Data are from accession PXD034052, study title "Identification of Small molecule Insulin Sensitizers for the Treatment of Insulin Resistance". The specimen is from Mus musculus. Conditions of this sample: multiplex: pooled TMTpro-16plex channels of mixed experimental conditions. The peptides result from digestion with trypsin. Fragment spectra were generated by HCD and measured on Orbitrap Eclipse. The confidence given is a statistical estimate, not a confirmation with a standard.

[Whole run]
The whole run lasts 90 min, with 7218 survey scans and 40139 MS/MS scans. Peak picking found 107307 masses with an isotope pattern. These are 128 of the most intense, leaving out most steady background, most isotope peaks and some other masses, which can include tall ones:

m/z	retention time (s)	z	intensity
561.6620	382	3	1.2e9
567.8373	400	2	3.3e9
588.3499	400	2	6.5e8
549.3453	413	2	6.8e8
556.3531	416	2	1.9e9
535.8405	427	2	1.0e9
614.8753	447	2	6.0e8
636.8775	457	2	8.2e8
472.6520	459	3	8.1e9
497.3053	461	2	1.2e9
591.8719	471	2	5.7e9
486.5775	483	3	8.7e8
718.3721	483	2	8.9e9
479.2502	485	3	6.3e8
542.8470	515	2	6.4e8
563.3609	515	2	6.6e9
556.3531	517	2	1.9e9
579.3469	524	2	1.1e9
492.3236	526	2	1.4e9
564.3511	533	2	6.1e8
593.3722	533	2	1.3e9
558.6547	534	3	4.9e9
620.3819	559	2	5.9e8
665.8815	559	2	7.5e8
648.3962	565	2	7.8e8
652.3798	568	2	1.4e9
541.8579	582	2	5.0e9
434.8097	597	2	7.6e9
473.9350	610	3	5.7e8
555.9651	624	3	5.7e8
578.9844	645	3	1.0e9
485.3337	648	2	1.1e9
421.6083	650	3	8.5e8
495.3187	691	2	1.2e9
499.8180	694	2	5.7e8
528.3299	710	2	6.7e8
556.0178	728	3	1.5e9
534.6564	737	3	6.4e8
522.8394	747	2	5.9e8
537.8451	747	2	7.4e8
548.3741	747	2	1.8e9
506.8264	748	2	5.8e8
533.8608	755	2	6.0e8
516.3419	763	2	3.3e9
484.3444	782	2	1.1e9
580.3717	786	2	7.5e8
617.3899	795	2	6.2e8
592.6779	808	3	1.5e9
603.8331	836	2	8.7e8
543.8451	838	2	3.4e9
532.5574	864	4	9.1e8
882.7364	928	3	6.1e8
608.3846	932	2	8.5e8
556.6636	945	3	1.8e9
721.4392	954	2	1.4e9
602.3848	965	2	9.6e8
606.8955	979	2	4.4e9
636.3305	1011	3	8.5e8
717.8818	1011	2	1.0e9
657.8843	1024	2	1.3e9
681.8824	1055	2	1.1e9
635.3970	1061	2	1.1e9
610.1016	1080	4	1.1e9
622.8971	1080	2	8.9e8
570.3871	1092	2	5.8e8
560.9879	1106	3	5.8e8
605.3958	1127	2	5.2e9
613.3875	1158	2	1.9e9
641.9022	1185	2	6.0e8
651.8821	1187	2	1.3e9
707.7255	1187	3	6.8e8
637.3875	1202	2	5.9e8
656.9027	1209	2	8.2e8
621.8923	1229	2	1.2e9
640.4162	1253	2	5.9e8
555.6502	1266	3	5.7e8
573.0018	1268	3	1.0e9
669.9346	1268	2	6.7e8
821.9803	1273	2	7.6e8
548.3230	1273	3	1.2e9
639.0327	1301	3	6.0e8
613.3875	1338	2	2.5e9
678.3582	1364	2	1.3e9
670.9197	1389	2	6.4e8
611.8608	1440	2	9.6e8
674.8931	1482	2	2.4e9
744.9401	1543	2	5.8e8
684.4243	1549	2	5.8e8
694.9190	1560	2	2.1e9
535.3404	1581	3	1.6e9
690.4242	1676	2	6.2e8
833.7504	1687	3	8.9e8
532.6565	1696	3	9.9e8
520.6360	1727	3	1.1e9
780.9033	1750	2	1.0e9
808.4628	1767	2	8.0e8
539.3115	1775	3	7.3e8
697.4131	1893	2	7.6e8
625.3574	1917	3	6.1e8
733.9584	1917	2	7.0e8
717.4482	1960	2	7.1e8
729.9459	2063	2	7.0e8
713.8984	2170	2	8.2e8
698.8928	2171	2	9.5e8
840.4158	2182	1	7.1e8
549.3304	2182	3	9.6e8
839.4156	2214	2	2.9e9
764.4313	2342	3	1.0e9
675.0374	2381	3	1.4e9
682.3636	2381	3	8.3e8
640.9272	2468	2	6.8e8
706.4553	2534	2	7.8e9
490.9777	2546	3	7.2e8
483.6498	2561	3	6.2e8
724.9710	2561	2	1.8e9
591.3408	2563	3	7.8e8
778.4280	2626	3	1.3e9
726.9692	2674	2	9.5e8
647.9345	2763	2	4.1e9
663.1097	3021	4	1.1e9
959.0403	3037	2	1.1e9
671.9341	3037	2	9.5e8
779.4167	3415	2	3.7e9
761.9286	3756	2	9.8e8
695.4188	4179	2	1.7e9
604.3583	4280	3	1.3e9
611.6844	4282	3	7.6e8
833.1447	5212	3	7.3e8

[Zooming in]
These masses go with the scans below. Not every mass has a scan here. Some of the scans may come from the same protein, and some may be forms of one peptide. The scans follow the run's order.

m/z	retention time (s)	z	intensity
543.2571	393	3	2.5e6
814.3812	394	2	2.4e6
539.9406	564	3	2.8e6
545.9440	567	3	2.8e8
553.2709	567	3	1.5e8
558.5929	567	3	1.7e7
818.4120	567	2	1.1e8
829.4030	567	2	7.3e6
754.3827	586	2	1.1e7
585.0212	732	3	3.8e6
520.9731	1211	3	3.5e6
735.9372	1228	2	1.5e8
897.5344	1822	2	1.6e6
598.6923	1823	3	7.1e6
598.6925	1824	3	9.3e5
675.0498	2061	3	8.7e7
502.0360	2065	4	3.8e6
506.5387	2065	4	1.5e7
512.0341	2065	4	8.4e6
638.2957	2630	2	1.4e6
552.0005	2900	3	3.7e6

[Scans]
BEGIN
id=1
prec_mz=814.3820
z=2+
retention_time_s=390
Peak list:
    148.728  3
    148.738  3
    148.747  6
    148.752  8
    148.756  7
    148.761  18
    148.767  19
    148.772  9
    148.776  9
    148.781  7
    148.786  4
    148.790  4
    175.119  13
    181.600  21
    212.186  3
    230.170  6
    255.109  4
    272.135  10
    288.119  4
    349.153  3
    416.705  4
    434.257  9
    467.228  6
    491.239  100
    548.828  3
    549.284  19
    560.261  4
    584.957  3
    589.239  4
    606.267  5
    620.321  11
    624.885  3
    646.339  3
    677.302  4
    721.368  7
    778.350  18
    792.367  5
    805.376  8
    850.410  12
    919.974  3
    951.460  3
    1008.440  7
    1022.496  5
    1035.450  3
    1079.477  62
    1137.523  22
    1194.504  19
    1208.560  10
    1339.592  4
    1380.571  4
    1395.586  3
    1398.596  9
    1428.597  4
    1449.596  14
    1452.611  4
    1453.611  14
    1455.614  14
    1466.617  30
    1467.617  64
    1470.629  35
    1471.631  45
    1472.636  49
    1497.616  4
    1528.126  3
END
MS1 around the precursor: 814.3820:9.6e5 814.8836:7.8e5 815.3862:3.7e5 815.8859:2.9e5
Potential peptides:
* (tmtpro)-EDATETADAMNR, probability 99%
Protein: Myosin-9 (Myh9, Q8VDD5)
Matched peaks: 491.239 is y4+ | 1079.477 is y10+ | 1137.523 is b8+ | 1194.504 is y11+ | 549.284 is b2+ | 778.350 is y7+ | 175.119 is y1+ | 850.410 is b5+ | 620.321 is b3+ | 272.135 is y2-NH3+ | 1208.560 is b9+ | 434.257 is b1+ | 805.376 is parent-H2O++ | 1008.440 is y9+ | 721.368 is b4+ | 606.267 is y5+ | 1022.496 is b7+ | 589.239 is y5-NH3+ | 288.119 is int DAT | 1339.592 is b10+ | 677.302 is y6+ | 951.460 is b6+

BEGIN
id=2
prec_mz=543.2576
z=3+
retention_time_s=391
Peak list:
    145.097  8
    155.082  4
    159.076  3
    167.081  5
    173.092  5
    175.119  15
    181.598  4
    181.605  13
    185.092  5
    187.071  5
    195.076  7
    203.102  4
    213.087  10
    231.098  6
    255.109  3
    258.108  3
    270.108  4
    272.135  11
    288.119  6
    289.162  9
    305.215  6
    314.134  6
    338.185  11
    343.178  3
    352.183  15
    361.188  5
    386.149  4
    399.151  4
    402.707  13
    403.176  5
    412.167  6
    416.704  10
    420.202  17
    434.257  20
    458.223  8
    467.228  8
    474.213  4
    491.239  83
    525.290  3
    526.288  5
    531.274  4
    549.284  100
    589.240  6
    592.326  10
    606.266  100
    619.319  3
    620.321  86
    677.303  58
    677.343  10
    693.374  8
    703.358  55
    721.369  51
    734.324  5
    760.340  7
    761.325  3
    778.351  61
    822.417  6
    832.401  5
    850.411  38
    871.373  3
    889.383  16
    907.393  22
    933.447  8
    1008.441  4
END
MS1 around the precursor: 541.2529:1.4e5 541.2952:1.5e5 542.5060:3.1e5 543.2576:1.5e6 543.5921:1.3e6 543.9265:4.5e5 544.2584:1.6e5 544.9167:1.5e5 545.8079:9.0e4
The same neutral mass as scan 1, at another charge and at about the same time. The peaks in common include scan 1's b4+, b5+, y1+, y4+, y5+, y6+, y7+ and y9+.
Potential peptides:
* (tmtpro)-EDATETADAMNR, probability 99%
Protein: Myosin-9 (Myh9, Q8VDD5)
Matched peaks: 549.284 is b2+ | 606.266 is y5+ | 620.321 is b3+ | 491.239 is y4+ | 778.351 is y7+ | 677.303 is y6+ | 703.358 is b4-H2O+ | 721.369 is b4+ | 850.411 is b5+ | 907.393 is y8+ | 434.257 is b1+ | 420.202 is y3+ | 889.383 is y8-H2O+ | 175.119 is y1+ | 272.135 is y2-NH3+ | 213.087 is int TE-H2O | 592.326 is a3+ | 289.162 is y2+ | 145.097 is int AT-CO | 933.447 is b6-H2O+ | 693.374 is a4+ | 760.340 is y7-H2O+ | 231.098 is int TE | 305.215 is tag ion | 589.240 is y5-NH3+ | 822.417 is a5+ | 288.119 is int DAT | 403.176 is y3-NH3+ | 187.071 is int DA | 832.401 is b5-H2O+ | 173.092 is int AT | 203.102 is int TE-CO | 531.274 is b2-H2O+ | 474.213 is y4-NH3+ | 1008.441 is y9+ | 270.108 is int DAT-H2O | 155.082 is int AT-H2O | 258.108 is int ADA | 159.076 is int DA-CO | 761.325 is y7-NH3+

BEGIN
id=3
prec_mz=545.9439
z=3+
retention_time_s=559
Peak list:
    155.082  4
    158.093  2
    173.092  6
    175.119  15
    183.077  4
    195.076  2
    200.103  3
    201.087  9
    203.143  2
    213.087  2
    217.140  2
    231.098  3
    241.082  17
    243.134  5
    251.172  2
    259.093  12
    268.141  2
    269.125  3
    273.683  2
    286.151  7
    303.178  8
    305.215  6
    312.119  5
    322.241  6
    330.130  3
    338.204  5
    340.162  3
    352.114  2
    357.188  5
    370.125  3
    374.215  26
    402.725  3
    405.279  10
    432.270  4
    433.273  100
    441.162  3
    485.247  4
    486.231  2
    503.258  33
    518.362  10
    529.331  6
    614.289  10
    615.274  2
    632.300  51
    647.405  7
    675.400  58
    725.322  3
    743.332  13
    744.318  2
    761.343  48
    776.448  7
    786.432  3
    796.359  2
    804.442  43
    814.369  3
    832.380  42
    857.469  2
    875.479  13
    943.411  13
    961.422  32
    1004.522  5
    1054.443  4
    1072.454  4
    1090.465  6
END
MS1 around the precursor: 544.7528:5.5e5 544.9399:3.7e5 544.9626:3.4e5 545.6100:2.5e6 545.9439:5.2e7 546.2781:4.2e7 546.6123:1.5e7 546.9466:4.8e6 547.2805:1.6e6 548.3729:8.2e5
Potential peptides:
* (tmtpro)-QLEEAEEEAQR, probability 99%
Protein: Myosin-9 (Myh9, Q8VDD5)
Matched peaks: 433.273 is b1+ | 675.400 is b3+ | 632.300 is y5+ | 761.343 is y6+ | 804.442 is b4+ | 832.380 is y7+ | 503.258 is y4+ | 961.422 is y8+ | 374.215 is y3+ | 241.082 is int EE-H2O | 175.119 is y1+ | 743.332 is y6-H2O+ | 875.479 is b5+ | 943.411 is y8-H2O+ | 259.093 is int EE | 405.279 is a1+ | 518.362 is a2+ | 614.289 is y5-H2O+ | 201.087 is int EA | 303.178 is y2+ | 286.151 is y2-NH3+ | 647.405 is a3+ | 776.448 is a4+ | 173.092 is int EA-CO | 1090.465 is y9+ | 305.215 is tag ion | 529.331 is b2-NH3+ | 312.119 is int EEA-H2O | 1004.522 is b6+ | 357.188 is y3-NH3+ | 243.134 is int LE | 485.247 is y4-H2O+ | 183.077 is int EA-H2O | 1072.454 is y9-H2O+ | 200.103 is int AQ | 330.130 is int EEA | 231.098 is int EE-CO | 814.369 is y7-H2O+ | 786.432 is b4-H2O+ | 615.274 is y5-NH3+ | 486.231 is y4-NH3+ | 158.093 is y1-NH3+ | 744.318 is y6-NH3+ | 857.469 is b5-H2O+

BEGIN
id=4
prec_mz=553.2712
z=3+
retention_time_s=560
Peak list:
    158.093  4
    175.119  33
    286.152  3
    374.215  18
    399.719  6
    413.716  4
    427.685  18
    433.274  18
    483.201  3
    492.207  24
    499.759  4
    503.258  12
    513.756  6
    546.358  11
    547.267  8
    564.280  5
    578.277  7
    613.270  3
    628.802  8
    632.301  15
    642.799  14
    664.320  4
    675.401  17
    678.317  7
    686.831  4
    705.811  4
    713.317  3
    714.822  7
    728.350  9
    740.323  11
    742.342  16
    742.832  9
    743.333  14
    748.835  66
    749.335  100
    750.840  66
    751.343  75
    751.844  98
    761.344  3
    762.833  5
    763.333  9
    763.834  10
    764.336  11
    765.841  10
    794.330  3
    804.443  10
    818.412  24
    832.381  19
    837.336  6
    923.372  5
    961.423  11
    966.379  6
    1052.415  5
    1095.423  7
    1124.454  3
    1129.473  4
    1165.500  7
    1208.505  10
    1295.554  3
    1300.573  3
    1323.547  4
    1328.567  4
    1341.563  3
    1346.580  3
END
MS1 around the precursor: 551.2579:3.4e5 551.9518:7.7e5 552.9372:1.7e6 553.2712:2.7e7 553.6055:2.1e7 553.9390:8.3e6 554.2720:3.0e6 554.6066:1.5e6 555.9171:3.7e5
Against scan 3, the neutral mass is about 21.98 Da heavier. Recurring here: scan 3's b1+, b3+, b4+, y1+, y3+, y4+ and y5+.
Potential peptides:
* (tmtpro)-QLEEAEEEAQR and a sodium ion in place of a proton (+21.982 Da), position not fixed by the fragments, probability 90%
Protein: Myosin-9 (Myh9, Q8VDD5)
Matched peaks: 175.119 is y1+ | 492.207 is y8++ | 433.274 is b1+ | 374.215 is y3+ | 427.685 is y7++ | 675.401 is b3+ | 632.301 is y5+ | 503.258 is y4+ | 546.358 is b2+ | 804.443 is b4+ | 1208.505 is y10-NH3+ | 547.267 is parent-H2O+++ | 1095.423 is y9-NH3+ | 966.379 is y8-NH3+ | 837.336 is y7-NH3+ | 158.093 is y1-NH3+ | 286.152 is y2-NH3+ | 613.270 is y10++ | 483.201 is y8-H2O++

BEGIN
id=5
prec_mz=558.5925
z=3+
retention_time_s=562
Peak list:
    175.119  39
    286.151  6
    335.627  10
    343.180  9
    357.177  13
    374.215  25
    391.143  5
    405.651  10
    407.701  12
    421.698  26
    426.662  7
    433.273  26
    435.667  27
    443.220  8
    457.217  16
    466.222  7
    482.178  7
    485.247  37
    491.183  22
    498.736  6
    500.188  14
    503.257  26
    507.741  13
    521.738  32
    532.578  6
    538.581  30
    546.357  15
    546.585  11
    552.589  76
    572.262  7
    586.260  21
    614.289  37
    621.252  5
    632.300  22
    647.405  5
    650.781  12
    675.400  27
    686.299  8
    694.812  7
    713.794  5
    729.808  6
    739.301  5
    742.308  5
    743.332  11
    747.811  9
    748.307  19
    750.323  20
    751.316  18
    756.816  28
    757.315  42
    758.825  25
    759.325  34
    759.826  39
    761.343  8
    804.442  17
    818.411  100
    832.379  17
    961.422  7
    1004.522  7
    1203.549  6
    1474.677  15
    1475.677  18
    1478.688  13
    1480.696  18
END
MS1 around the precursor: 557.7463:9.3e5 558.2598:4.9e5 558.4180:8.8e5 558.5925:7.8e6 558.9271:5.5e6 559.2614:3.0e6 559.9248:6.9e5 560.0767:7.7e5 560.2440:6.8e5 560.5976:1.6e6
Compared with scan 3, this peptide measures about 37.95 Da heavier. Recurring here: that scan's b1+, b3+, y1+, y3+, y4+, y5+, y6+ and y7+.
Potential peptides:
* (tmtpro)-QLEEAEEEAQR and a calcium ion in place of two protons (+37.947 Da), position not fixed by the fragments, probability 90%
Protein: Myosin-9 (Myh9, Q8VDD5)
Matched peaks: 552.589 is parent-H2O+++ | 175.119 is y1+ | 614.289 is y5-H2O+ | 485.247 is y4-H2O+ | 675.400 is b3+ | 503.257 is y4+ | 433.273 is b1+ | 374.215 is y3+ | 632.300 is y5+ | 491.183 is y8-H2O++ | 832.379 is y7+ | 546.357 is b2+ | 500.188 is y8++ | 743.332 is y6-H2O+ | 761.343 is y6+ | 286.151 is y2-NH3+ | 647.405 is a3+ | 621.252 is y10++

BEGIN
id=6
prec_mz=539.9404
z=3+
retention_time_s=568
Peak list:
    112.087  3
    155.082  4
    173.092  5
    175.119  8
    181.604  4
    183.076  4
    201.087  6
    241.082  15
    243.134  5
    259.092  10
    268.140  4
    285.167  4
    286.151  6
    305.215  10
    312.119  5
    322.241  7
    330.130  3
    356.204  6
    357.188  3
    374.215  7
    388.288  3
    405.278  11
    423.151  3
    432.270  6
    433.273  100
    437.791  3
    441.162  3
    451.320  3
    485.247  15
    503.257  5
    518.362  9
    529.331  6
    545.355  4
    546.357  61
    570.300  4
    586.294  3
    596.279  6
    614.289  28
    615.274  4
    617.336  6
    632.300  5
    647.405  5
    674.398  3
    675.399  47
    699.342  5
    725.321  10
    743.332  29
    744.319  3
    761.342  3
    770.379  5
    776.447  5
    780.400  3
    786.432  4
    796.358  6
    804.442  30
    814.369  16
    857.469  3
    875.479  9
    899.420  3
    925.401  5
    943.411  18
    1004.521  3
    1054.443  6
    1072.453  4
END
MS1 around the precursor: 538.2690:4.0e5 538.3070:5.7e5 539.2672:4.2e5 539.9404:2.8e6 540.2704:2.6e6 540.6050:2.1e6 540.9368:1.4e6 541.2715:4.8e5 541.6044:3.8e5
Compared with scan 3, this peptide measures about 18.01 Da lighter. Shared peaks include that scan's b1+, b3+, b4+, b5+, b6+, y1+, y3+ and y4+. Shifted by that mass: scan 3's y5+ to 614.289, y6+ to 743.332, y7+ to 814.369, y8+ to 943.411, y9+ to 1072.453.
Potential peptides:
* (tmtpro)-QLEEAEE(-h2o)EAQR, probability 60%
* (tmtpro)-QLEEAEEE(-h2o)AQR, probability 20%
* (tmtpro)-QLEEAE(-h2o)EEAQR, probability 10%
The site of the modification is ambiguous.
Protein: Myosin-9 (Myh9, Q8VDD5)
Matched peaks (top candidate): 433.273 is b1+ | 546.357 is b2+ | 675.399 is b3+ | 804.442 is b4+ | 743.332 is y6+ | 614.289 is y5+ | 943.411 is y8+ | 814.369 is y7+ | 241.082 is int EE(-h2o) | 485.247 is y4-H2O+ | 405.278 is a1+ | 725.321 is y6-H2O+ | 305.215 is tag ion | 259.092 is int EE | 875.479 is b5+ | 518.362 is a2+ | 175.119 is y1+ | 374.215 is y3+ | 1054.443 is y9-H2O+ | 796.358 is y7-H2O+ | 529.331 is b2-NH3+ | 356.204 is y3-H2O+ | 201.087 is int EA | 596.279 is y5-H2O+ | 286.151 is y2-NH3+ | 647.405 is a3+ | 925.401 is y8-H2O+ | 173.092 is int EA-CO | 312.119 is int AEE(-h2o) | 503.257 is y4+ | 243.134 is int LE | 776.447 is a4+ | 786.432 is b4-H2O+ | 285.167 is y2-H2O+ | 183.076 is int EA-H2O | 1072.453 is y9+ | 112.087 is R-NH3 immonium | 330.130 is int EEA | 357.188 is y3-NH3+ | 441.162 is int EAEE(-h2o) | 1004.521 is b6+ | 857.469 is b5-H2O+

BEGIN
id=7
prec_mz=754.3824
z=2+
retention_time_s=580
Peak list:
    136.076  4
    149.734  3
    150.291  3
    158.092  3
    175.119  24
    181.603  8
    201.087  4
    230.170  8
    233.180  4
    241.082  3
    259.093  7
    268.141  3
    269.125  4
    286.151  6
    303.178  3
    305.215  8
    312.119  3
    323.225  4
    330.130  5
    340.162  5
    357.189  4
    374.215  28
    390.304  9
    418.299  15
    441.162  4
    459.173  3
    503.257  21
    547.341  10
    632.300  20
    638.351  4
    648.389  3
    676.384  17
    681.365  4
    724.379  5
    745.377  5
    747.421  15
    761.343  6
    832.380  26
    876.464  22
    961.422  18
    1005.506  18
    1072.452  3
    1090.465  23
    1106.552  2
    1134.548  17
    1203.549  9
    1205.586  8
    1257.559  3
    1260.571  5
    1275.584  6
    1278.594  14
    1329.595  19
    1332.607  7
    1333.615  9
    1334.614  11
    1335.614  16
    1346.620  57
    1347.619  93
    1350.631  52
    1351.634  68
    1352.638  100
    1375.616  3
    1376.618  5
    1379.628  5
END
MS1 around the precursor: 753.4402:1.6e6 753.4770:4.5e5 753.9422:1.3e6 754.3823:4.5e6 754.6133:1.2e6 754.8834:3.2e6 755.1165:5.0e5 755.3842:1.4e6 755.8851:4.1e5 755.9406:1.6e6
Against scan 3, the neutral mass is about 128.06 Da lighter. Shared peaks include that scan's y2+, y3+, y4+, y5+, y6+, y7+, y8+ and y9+. Moved by the same mass: scan 3's b3+ to 547.341 (b2+ here), b4+ to 676.384 (b3+ here), b5+ to 747.421 (b4+ here), b6+ to 876.464 (b5+ here).
Potential peptides:
* (tmtpro)-LEEAEEEAQR, probability 99%
Protein: Myosin-9 (Myh9, Q8VDD5)
Matched peaks: 374.215 is y3+ | 832.380 is y7+ | 175.119 is y1+ | 1090.465 is y9+ | 876.464 is b5+ | 503.257 is y4+ | 632.300 is y5+ | 961.422 is y8+ | 1005.506 is b6+ | 676.384 is b3+ | 1134.548 is b7+ | 418.299 is b1+ | 747.421 is b4+ | 547.341 is b2+ | 390.304 is a1+ | 305.215 is tag ion | 1205.586 is b8+ | 286.151 is y2-NH3+ | 761.343 is y6+ | 745.377 is parent-H2O++ | 330.130 is int EEA | 357.189 is y3-NH3+ | 312.119 is int EEA-H2O | 1072.452 is y9-H2O+ | 459.173 is int EEAE | 303.178 is y2+ | 648.389 is a3+ | 158.092 is y1-NH3+ | 1106.552 is a7+

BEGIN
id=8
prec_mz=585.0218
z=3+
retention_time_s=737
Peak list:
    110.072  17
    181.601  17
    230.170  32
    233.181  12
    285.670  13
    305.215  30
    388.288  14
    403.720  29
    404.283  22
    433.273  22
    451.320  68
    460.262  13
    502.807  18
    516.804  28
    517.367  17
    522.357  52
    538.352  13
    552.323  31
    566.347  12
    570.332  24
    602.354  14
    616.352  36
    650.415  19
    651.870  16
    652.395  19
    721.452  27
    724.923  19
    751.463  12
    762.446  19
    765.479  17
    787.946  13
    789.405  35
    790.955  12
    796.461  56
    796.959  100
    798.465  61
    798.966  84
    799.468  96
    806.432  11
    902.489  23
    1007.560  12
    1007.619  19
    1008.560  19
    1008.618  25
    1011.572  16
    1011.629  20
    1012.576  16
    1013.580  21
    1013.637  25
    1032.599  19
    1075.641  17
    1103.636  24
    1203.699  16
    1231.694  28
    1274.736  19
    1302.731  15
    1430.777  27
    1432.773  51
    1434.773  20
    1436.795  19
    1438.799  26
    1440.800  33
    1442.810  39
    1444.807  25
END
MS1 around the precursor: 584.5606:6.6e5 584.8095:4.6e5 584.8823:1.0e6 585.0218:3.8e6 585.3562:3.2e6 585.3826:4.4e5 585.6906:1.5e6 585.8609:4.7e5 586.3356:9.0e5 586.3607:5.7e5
Potential peptides:
* (tmtpro)-SREEILAQAK(tmtpro), probability 99%
Protein: Myosin-9 (Myh9, Q8VDD5)
Matched peaks: 451.320 is y1+ | 522.357 is y2+ | 616.352 is b8++ | 789.405 is b4-NH3+ | 552.323 is b7++ | 305.215 is tag ion | 403.720 is b4++ | 1231.694 is b8+ | 516.804 is b6++ | 721.452 is y4+ | 1103.636 is b7+ | 902.489 is b5-NH3+ | 1274.736 is a9+ | 1032.599 is b6+ | 650.415 is y3+ | 1075.641 is a7+ | 1203.699 is a8+ | 651.870 is b9++ | 1302.731 is b9+ | 460.262 is b5++ | 806.432 is b4+

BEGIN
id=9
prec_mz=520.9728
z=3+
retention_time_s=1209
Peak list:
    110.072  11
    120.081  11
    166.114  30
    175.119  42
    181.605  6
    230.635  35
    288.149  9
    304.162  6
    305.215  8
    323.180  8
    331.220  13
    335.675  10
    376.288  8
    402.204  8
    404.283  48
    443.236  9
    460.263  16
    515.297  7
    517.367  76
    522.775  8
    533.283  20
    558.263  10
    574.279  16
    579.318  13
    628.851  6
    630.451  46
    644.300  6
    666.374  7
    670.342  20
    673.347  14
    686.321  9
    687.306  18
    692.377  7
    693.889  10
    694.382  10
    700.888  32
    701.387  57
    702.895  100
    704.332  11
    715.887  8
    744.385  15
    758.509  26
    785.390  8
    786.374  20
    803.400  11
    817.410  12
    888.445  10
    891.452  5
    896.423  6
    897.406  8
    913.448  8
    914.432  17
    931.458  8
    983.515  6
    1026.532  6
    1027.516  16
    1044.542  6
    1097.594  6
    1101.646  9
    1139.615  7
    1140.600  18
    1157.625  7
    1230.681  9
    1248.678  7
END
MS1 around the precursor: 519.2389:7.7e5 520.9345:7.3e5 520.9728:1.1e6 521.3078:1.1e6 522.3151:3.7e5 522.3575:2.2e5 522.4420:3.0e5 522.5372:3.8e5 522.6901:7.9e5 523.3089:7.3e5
Potential peptides:
* (tmtpro)-VLLQVEDERR, probability 99%
Protein: Myosin-9 (Myh9, Q8VDD5)
Matched peaks: 517.367 is b2+ | 404.283 is b1+ | 630.451 is b3+ | 175.119 is y1+ | 230.635 is y3++ | 166.114 is y2++ | 758.509 is b4+ | 786.374 is y6-NH3+ | 687.306 is y5-NH3+ | 1140.600 is y9-NH3+ | 914.432 is y7-NH3+ | 460.263 is y3+ | 1027.516 is y8-NH3+ | 579.318 is y9++ | 331.220 is y2+ | 803.400 is y6+ | 704.332 is y5+ | 558.263 is y4-NH3+ | 288.149 is y4++ | 686.321 is y5-H2O+ | 1230.681 is b8+ | 443.236 is y3-NH3+ | 1101.646 is b7+ | 913.448 is y7-H2O+ | 522.775 is y8++ | 376.288 is a1+ | 402.204 is y6++ | 785.390 is y6-H2O+ | 305.215 is tag ion | 931.458 is y7+ | 1139.615 is y9-H2O+ | 515.297 is parent-NH3+++ | 1157.625 is y9+ | 1044.542 is y8+ | 1026.532 is y8-H2O+

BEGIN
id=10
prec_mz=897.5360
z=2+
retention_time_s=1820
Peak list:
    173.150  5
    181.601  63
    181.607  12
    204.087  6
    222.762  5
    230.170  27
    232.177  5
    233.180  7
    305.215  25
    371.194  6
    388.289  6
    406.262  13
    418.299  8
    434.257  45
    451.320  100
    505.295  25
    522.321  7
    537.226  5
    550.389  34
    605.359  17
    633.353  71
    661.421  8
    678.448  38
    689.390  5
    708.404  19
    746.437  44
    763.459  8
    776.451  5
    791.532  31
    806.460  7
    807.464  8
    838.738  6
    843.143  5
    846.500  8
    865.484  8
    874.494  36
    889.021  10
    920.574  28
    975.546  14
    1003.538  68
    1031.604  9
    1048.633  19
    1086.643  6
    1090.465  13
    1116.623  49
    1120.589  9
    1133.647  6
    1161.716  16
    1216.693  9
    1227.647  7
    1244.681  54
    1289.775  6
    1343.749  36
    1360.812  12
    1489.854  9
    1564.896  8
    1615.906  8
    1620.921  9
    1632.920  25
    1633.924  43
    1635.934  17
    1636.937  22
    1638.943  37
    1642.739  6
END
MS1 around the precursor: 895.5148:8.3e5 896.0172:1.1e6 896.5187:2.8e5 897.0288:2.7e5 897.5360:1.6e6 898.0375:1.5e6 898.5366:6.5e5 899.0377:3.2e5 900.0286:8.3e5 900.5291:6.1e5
Potential peptides:
* (tmtpro)-EAQLQELQVK(tmtpro), probability 99%
Protein: Myosin-9 (Myh9, Q8VDD5)
Matched peaks: 451.320 is y1+ | 633.353 is b3+ | 1003.538 is b6+ | 1244.681 is b8+ | 1116.623 is b7+ | 434.257 is b1+ | 746.437 is b4+ | 678.448 is y3+ | 1343.749 is b9+ | 874.494 is b5+ | 550.389 is y2+ | 791.532 is y4+ | 920.574 is y5+ | 305.215 is tag ion | 505.295 is b2+ | 1048.633 is y6+ | 605.359 is a3+ | 1161.716 is y7+ | 975.546 is a6+ | 406.262 is a1+ | 1360.812 is y9+ | 889.021 is parent-NH3++ | 1031.604 is y6-NH3+ | 1216.693 is a8+ | 846.500 is a5+ | 661.421 is y3-NH3+ | 1227.647 is b8-NH3+ | 1289.775 is y8+ | 371.194 is int LQE

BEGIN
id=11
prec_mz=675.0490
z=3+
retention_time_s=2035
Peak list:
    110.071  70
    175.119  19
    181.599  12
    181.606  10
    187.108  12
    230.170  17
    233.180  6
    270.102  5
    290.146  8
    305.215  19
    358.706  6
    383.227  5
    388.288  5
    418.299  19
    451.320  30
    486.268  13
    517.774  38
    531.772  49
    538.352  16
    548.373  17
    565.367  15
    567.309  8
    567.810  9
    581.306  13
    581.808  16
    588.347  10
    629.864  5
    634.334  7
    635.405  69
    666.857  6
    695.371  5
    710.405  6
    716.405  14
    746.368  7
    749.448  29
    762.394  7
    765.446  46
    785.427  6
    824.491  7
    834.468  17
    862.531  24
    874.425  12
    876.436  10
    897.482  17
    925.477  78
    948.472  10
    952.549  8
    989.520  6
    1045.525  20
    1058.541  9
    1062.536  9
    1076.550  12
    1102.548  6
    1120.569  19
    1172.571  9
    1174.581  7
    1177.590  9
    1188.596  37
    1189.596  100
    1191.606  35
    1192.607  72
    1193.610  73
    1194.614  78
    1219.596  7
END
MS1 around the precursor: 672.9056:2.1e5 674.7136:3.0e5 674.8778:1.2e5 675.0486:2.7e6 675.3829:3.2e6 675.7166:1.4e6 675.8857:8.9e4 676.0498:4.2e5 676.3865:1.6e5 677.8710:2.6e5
Potential peptides:
* (tmtpro)-LFAEC(cam)HVINPSK(tmtpro), probability 99%
Protein: E3 ubiquitin-protein ligase ARIH1 (Arih1, Q9Z1K5)
Matched peaks: 925.477 is b5+ | 110.071 is H immonium | 635.405 is y3+ | 531.772 is b6++ | 765.446 is b4+ | 451.320 is y1+ | 749.448 is y4+ | 862.531 is y5+ | 305.215 is tag ion | 418.299 is b1+ | 897.482 is a5+ | 538.352 is y2+ | 581.808 is b7++ isotope | 565.367 is b2+ | 581.306 is b7++ | 1062.536 is b6+

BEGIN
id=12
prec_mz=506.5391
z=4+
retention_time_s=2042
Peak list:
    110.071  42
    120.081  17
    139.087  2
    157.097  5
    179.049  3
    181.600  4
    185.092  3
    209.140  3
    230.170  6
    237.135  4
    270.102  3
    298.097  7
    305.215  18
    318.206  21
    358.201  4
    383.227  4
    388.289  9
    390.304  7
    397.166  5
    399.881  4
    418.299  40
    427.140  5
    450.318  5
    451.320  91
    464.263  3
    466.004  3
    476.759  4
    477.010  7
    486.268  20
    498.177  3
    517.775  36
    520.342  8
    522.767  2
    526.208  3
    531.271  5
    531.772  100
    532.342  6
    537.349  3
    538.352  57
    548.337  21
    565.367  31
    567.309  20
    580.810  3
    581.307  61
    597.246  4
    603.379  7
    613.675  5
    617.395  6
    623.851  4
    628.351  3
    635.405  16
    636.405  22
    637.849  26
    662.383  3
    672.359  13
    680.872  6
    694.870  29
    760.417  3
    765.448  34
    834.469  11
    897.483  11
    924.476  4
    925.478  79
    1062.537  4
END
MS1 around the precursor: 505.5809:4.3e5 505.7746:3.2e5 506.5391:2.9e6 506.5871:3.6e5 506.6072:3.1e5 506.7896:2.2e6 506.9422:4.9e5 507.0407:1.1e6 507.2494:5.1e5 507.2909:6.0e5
Same neutral mass as scan 11, at another charge and at about the same time. The peaks in common include scan 11's b4+, b5+, b6+, b6++, b7++, y1+, y2+ and y3+.
Potential peptides:
* (tmtpro)-LFAEC(cam)HVINPSK(tmtpro), probability 99%
Protein: E3 ubiquitin-protein ligase ARIH1 (Arih1, Q9Z1K5)
Matched peaks: 531.772 is b6++ | 451.320 is y1+ | 925.478 is b5+ | 581.307 is b7++ | 538.352 is y2+ | 110.071 is H immonium | 418.299 is b1+ | 765.448 is b4+ | 565.367 is b2+ | 694.870 is b9++ | 637.849 is b8++ | 636.405 is b3+ | 318.206 is y3++ | 305.215 is tag ion | 120.081 is F immonium | 635.405 is y3+ | 897.483 is a5+ | 520.342 is y2-H2O+ | 298.097 is int C(cam)H | 390.304 is a1+ | 617.395 is y3-H2O+ | 157.097 is int PS-CO | 397.166 is int C(cam)HV | 427.140 is int EC(cam)H | 237.135 is int HV | 1062.537 is b6+ | 498.177 is int AEC(cam)H | 526.208 is int EC(cam)HV | 209.140 is int HV-CO | 270.102 is int C(cam)H-CO | 464.263 is int HVIN | 185.092 is int PS | 522.767 is b6-H2O++

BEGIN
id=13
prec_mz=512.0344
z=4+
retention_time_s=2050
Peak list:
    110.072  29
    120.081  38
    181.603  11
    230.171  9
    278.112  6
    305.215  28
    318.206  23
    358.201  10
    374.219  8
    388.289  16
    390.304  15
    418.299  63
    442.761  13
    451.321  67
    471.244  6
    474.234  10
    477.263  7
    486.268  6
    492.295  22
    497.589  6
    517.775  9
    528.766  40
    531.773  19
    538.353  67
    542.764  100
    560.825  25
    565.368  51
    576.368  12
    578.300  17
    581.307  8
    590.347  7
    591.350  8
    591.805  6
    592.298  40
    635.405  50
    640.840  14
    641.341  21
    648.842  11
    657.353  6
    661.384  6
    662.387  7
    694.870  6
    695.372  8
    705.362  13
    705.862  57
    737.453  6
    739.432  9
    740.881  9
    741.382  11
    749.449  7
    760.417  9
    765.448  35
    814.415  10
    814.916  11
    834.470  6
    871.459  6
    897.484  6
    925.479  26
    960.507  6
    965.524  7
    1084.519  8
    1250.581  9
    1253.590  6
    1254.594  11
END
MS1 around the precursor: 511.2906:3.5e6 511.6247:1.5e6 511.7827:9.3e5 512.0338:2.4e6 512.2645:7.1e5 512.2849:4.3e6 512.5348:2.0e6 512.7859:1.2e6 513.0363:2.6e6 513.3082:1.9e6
Potential peptides: no confident match

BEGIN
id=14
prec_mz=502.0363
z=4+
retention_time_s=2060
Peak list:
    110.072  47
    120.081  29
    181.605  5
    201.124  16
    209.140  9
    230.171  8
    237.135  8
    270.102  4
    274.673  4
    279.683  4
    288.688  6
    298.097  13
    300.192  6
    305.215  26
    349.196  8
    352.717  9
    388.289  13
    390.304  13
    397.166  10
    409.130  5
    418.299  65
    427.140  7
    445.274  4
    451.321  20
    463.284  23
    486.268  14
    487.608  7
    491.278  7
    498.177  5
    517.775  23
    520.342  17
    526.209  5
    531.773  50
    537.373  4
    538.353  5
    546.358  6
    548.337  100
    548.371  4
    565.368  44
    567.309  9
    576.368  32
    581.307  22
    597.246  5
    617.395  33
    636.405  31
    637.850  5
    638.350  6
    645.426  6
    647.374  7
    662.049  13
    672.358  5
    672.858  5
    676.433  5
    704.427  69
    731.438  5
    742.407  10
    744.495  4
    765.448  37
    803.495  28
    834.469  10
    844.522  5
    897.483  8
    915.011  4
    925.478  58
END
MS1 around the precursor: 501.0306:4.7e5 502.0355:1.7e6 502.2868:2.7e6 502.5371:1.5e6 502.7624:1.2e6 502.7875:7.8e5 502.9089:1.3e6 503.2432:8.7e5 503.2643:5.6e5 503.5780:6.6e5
Relative to scan 11, this peptide measures about 18.01 Da lighter. Shared peaks include scan 11's b1+, b2+, b4+, b5+, b6++, b7++ and y1+. Shifted by that mass: scan 11's y2+ to 520.342, y3+ to 617.395, y4+ to 731.438, y5+ to 844.522.
Potential peptides:
* (tmtpro)-LFAEC(cam)HVINPS(-h2o)K(tmtpro), probability 90%
Protein: E3 ubiquitin-protein ligase ARIH1 (Arih1, Q9Z1K5)
Matched peaks: 418.299 is b1+ | 925.478 is b5+ | 531.773 is b6++ | 110.072 is H immonium | 565.368 is b2+ | 765.448 is b4+ | 617.395 is y3+ | 636.405 is b3+ | 120.081 is F immonium | 305.215 is tag ion | 581.307 is b7++ | 451.321 is y1+ | 520.342 is y2+ | 298.097 is int C(cam)H | 390.304 is a1+ | 397.166 is int C(cam)HV | 209.140 is int HV-CO | 897.483 is a5+ | 237.135 is int HV | 427.140 is int EC(cam)H | 638.350 is b8++ isotope | 300.192 is y3-H2O++ | 637.850 is b8++ | 844.522 is y5+ | 526.209 is int EC(cam)HV | 409.130 is int EC(cam)H-H2O | 731.438 is y4+ | 498.177 is int AEC(cam)H | 270.102 is int C(cam)H-CO | 537.373 is a2+

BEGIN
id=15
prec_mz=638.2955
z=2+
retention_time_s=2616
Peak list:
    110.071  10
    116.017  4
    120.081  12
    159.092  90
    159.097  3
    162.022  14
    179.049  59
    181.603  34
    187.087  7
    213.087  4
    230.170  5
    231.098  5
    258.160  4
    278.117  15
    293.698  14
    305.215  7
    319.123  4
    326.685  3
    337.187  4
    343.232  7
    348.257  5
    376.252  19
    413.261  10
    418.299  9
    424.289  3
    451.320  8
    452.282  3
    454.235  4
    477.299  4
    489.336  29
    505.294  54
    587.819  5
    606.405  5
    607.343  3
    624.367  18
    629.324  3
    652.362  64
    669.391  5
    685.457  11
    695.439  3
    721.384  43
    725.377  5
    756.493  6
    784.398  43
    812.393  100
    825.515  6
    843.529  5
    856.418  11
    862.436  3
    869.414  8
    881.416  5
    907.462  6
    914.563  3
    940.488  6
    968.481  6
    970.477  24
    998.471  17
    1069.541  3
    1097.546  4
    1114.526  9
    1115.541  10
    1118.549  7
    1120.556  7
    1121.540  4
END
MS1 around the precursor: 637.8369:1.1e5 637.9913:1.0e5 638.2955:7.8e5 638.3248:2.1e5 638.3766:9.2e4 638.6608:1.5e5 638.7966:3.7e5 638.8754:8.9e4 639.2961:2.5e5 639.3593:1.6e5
Potential peptides:
* (tmtpro)-AEFC(cam)WVC(cam), probability 98%
Protein: E3 ubiquitin-protein ligase ARIH1 (Arih1, Q9Z1K5)
Matched peaks: 812.393 is b4+ | 159.092 is W immonium | 652.362 is b3+ | 179.049 is y1+ | 505.294 is b2+ | 784.398 is a4+ | 970.477 is a5+ | 376.252 is b1+ | 624.367 is a3+ | 998.471 is b5+ | 278.117 is y2+ | 120.081 is F immonium | 305.215 is tag ion | 348.257 is a1+ | 477.299 is a2+ | 1097.546 is b6+ | 1069.541 is a6+

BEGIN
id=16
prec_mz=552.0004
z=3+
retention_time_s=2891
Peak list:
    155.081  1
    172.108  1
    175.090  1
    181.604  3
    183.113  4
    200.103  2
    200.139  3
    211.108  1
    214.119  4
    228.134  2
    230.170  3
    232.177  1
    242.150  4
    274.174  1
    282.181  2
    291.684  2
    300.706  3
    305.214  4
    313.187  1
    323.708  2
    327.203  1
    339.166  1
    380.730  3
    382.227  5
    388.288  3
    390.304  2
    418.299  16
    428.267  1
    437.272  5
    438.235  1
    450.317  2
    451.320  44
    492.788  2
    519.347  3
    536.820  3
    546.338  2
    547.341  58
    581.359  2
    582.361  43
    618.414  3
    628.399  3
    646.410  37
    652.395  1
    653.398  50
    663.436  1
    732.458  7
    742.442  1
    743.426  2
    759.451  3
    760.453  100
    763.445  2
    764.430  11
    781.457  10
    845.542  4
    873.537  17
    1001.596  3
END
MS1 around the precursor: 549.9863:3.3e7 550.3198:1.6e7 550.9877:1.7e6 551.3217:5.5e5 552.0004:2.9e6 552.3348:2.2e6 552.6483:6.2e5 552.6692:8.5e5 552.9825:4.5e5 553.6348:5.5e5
Potential peptides:
* (tmtpro)-LEVNLQAMK(tmtpro), probability 99%
Protein: Myosin-9 (Myh9, Q8VDD5)
Matched peaks: 760.453 is b4+ | 547.341 is b2+ | 653.398 is y3+ | 451.320 is y1+ | 582.361 is y2+ | 646.410 is b3+ | 873.537 is b5+ | 418.299 is b1+ | 764.430 is y4-NH3+ | 781.457 is y4+ | 732.458 is a4+ | 242.150 is int LQ | 305.214 is tag ion | 845.542 is a5+ | 214.119 is int VN | 618.414 is a3+ | 200.139 is int NL-CO | 1001.596 is b6+ | 628.399 is b3-H2O+ | 519.347 is a2+ | 228.134 is int NL | 743.426 is b4-NH3+ | 763.445 is y4-H2O+ | 390.304 is a1+ | 291.684 is y2++ | 200.103 is int QA | 742.442 is b4-H2O+ | 172.108 is int QA-CO | 327.203 is y3++ | 313.187 is int LQA

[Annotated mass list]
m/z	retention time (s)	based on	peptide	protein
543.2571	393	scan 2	(tmtpro)-EDATETADAMNR	Myh9
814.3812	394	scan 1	(tmtpro)-EDATETADAMNR	Myh9
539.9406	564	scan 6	(tmtpro)-QLEEAEE(-h2o)EAQR (site uncertain)	Myh9
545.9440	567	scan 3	(tmtpro)-QLEEAEEEAQR	Myh9
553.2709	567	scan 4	(tmtpro)-QLEEAEEEAQR with a sodium ion in place of a proton (+21.982 Da) (unlocalised)	Myh9
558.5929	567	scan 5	(tmtpro)-QLEEAEEEAQR and a calcium ion in place of two protons (+37.947 Da), position not fixed by the fragments	Myh9
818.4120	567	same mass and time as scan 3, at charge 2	(tmtpro)-QLEEAEEEAQR	Myh9
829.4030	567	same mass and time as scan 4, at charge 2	(tmtpro)-QLEEAEEEAQR plus a sodium ion in place of a proton (+21.982 Da), site not determined	Myh9
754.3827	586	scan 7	(tmtpro)-LEEAEEEAQR	Myh9
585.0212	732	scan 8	(tmtpro)-SREEILAQAK(tmtpro)	Myh9
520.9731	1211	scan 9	(tmtpro)-VLLQVEDERR	Myh9
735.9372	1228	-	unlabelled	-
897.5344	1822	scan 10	(tmtpro)-EAQLQELQVK(tmtpro)	Myh9
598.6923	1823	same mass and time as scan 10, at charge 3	(tmtpro)-EAQLQELQVK(tmtpro)	Myh9
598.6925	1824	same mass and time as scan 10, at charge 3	(tmtpro)-EAQLQELQVK(tmtpro)	Myh9
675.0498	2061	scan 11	(tmtpro)-LFAEC(cam)HVINPSK(tmtpro)	Arih1
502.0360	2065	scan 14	(tmtpro)-LFAEC(cam)HVINPS(-h2o)K(tmtpro)	Arih1
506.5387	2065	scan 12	(tmtpro)-LFAEC(cam)HVINPSK(tmtpro)	Arih1
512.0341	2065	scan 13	unlabelled	-
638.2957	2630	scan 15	(tmtpro)-AEFC(cam)WVC(cam)	Arih1
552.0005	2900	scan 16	(tmtpro)-LEVNLQAMK(tmtpro)	Myh9

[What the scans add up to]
- Scans 1, 2, 3, 4, 5, 6, 7, 8, 9, 10 and 16: 7 peptides of Myosin-9 (Myh9, Q8VDD5). These scans cover residues 1251-1260, 1558-1566, 1660-1669, 1847-1856, 1878-1888 and 1901-1912 of its 1960 residues.
- Scans 11, 12, 14 and 15: 2 peptides of E3 ubiquitin-protein ligase ARIH1 (Arih1, Q9Z1K5). These scans cover residues 155-166 and 367-373 of its 555 residues.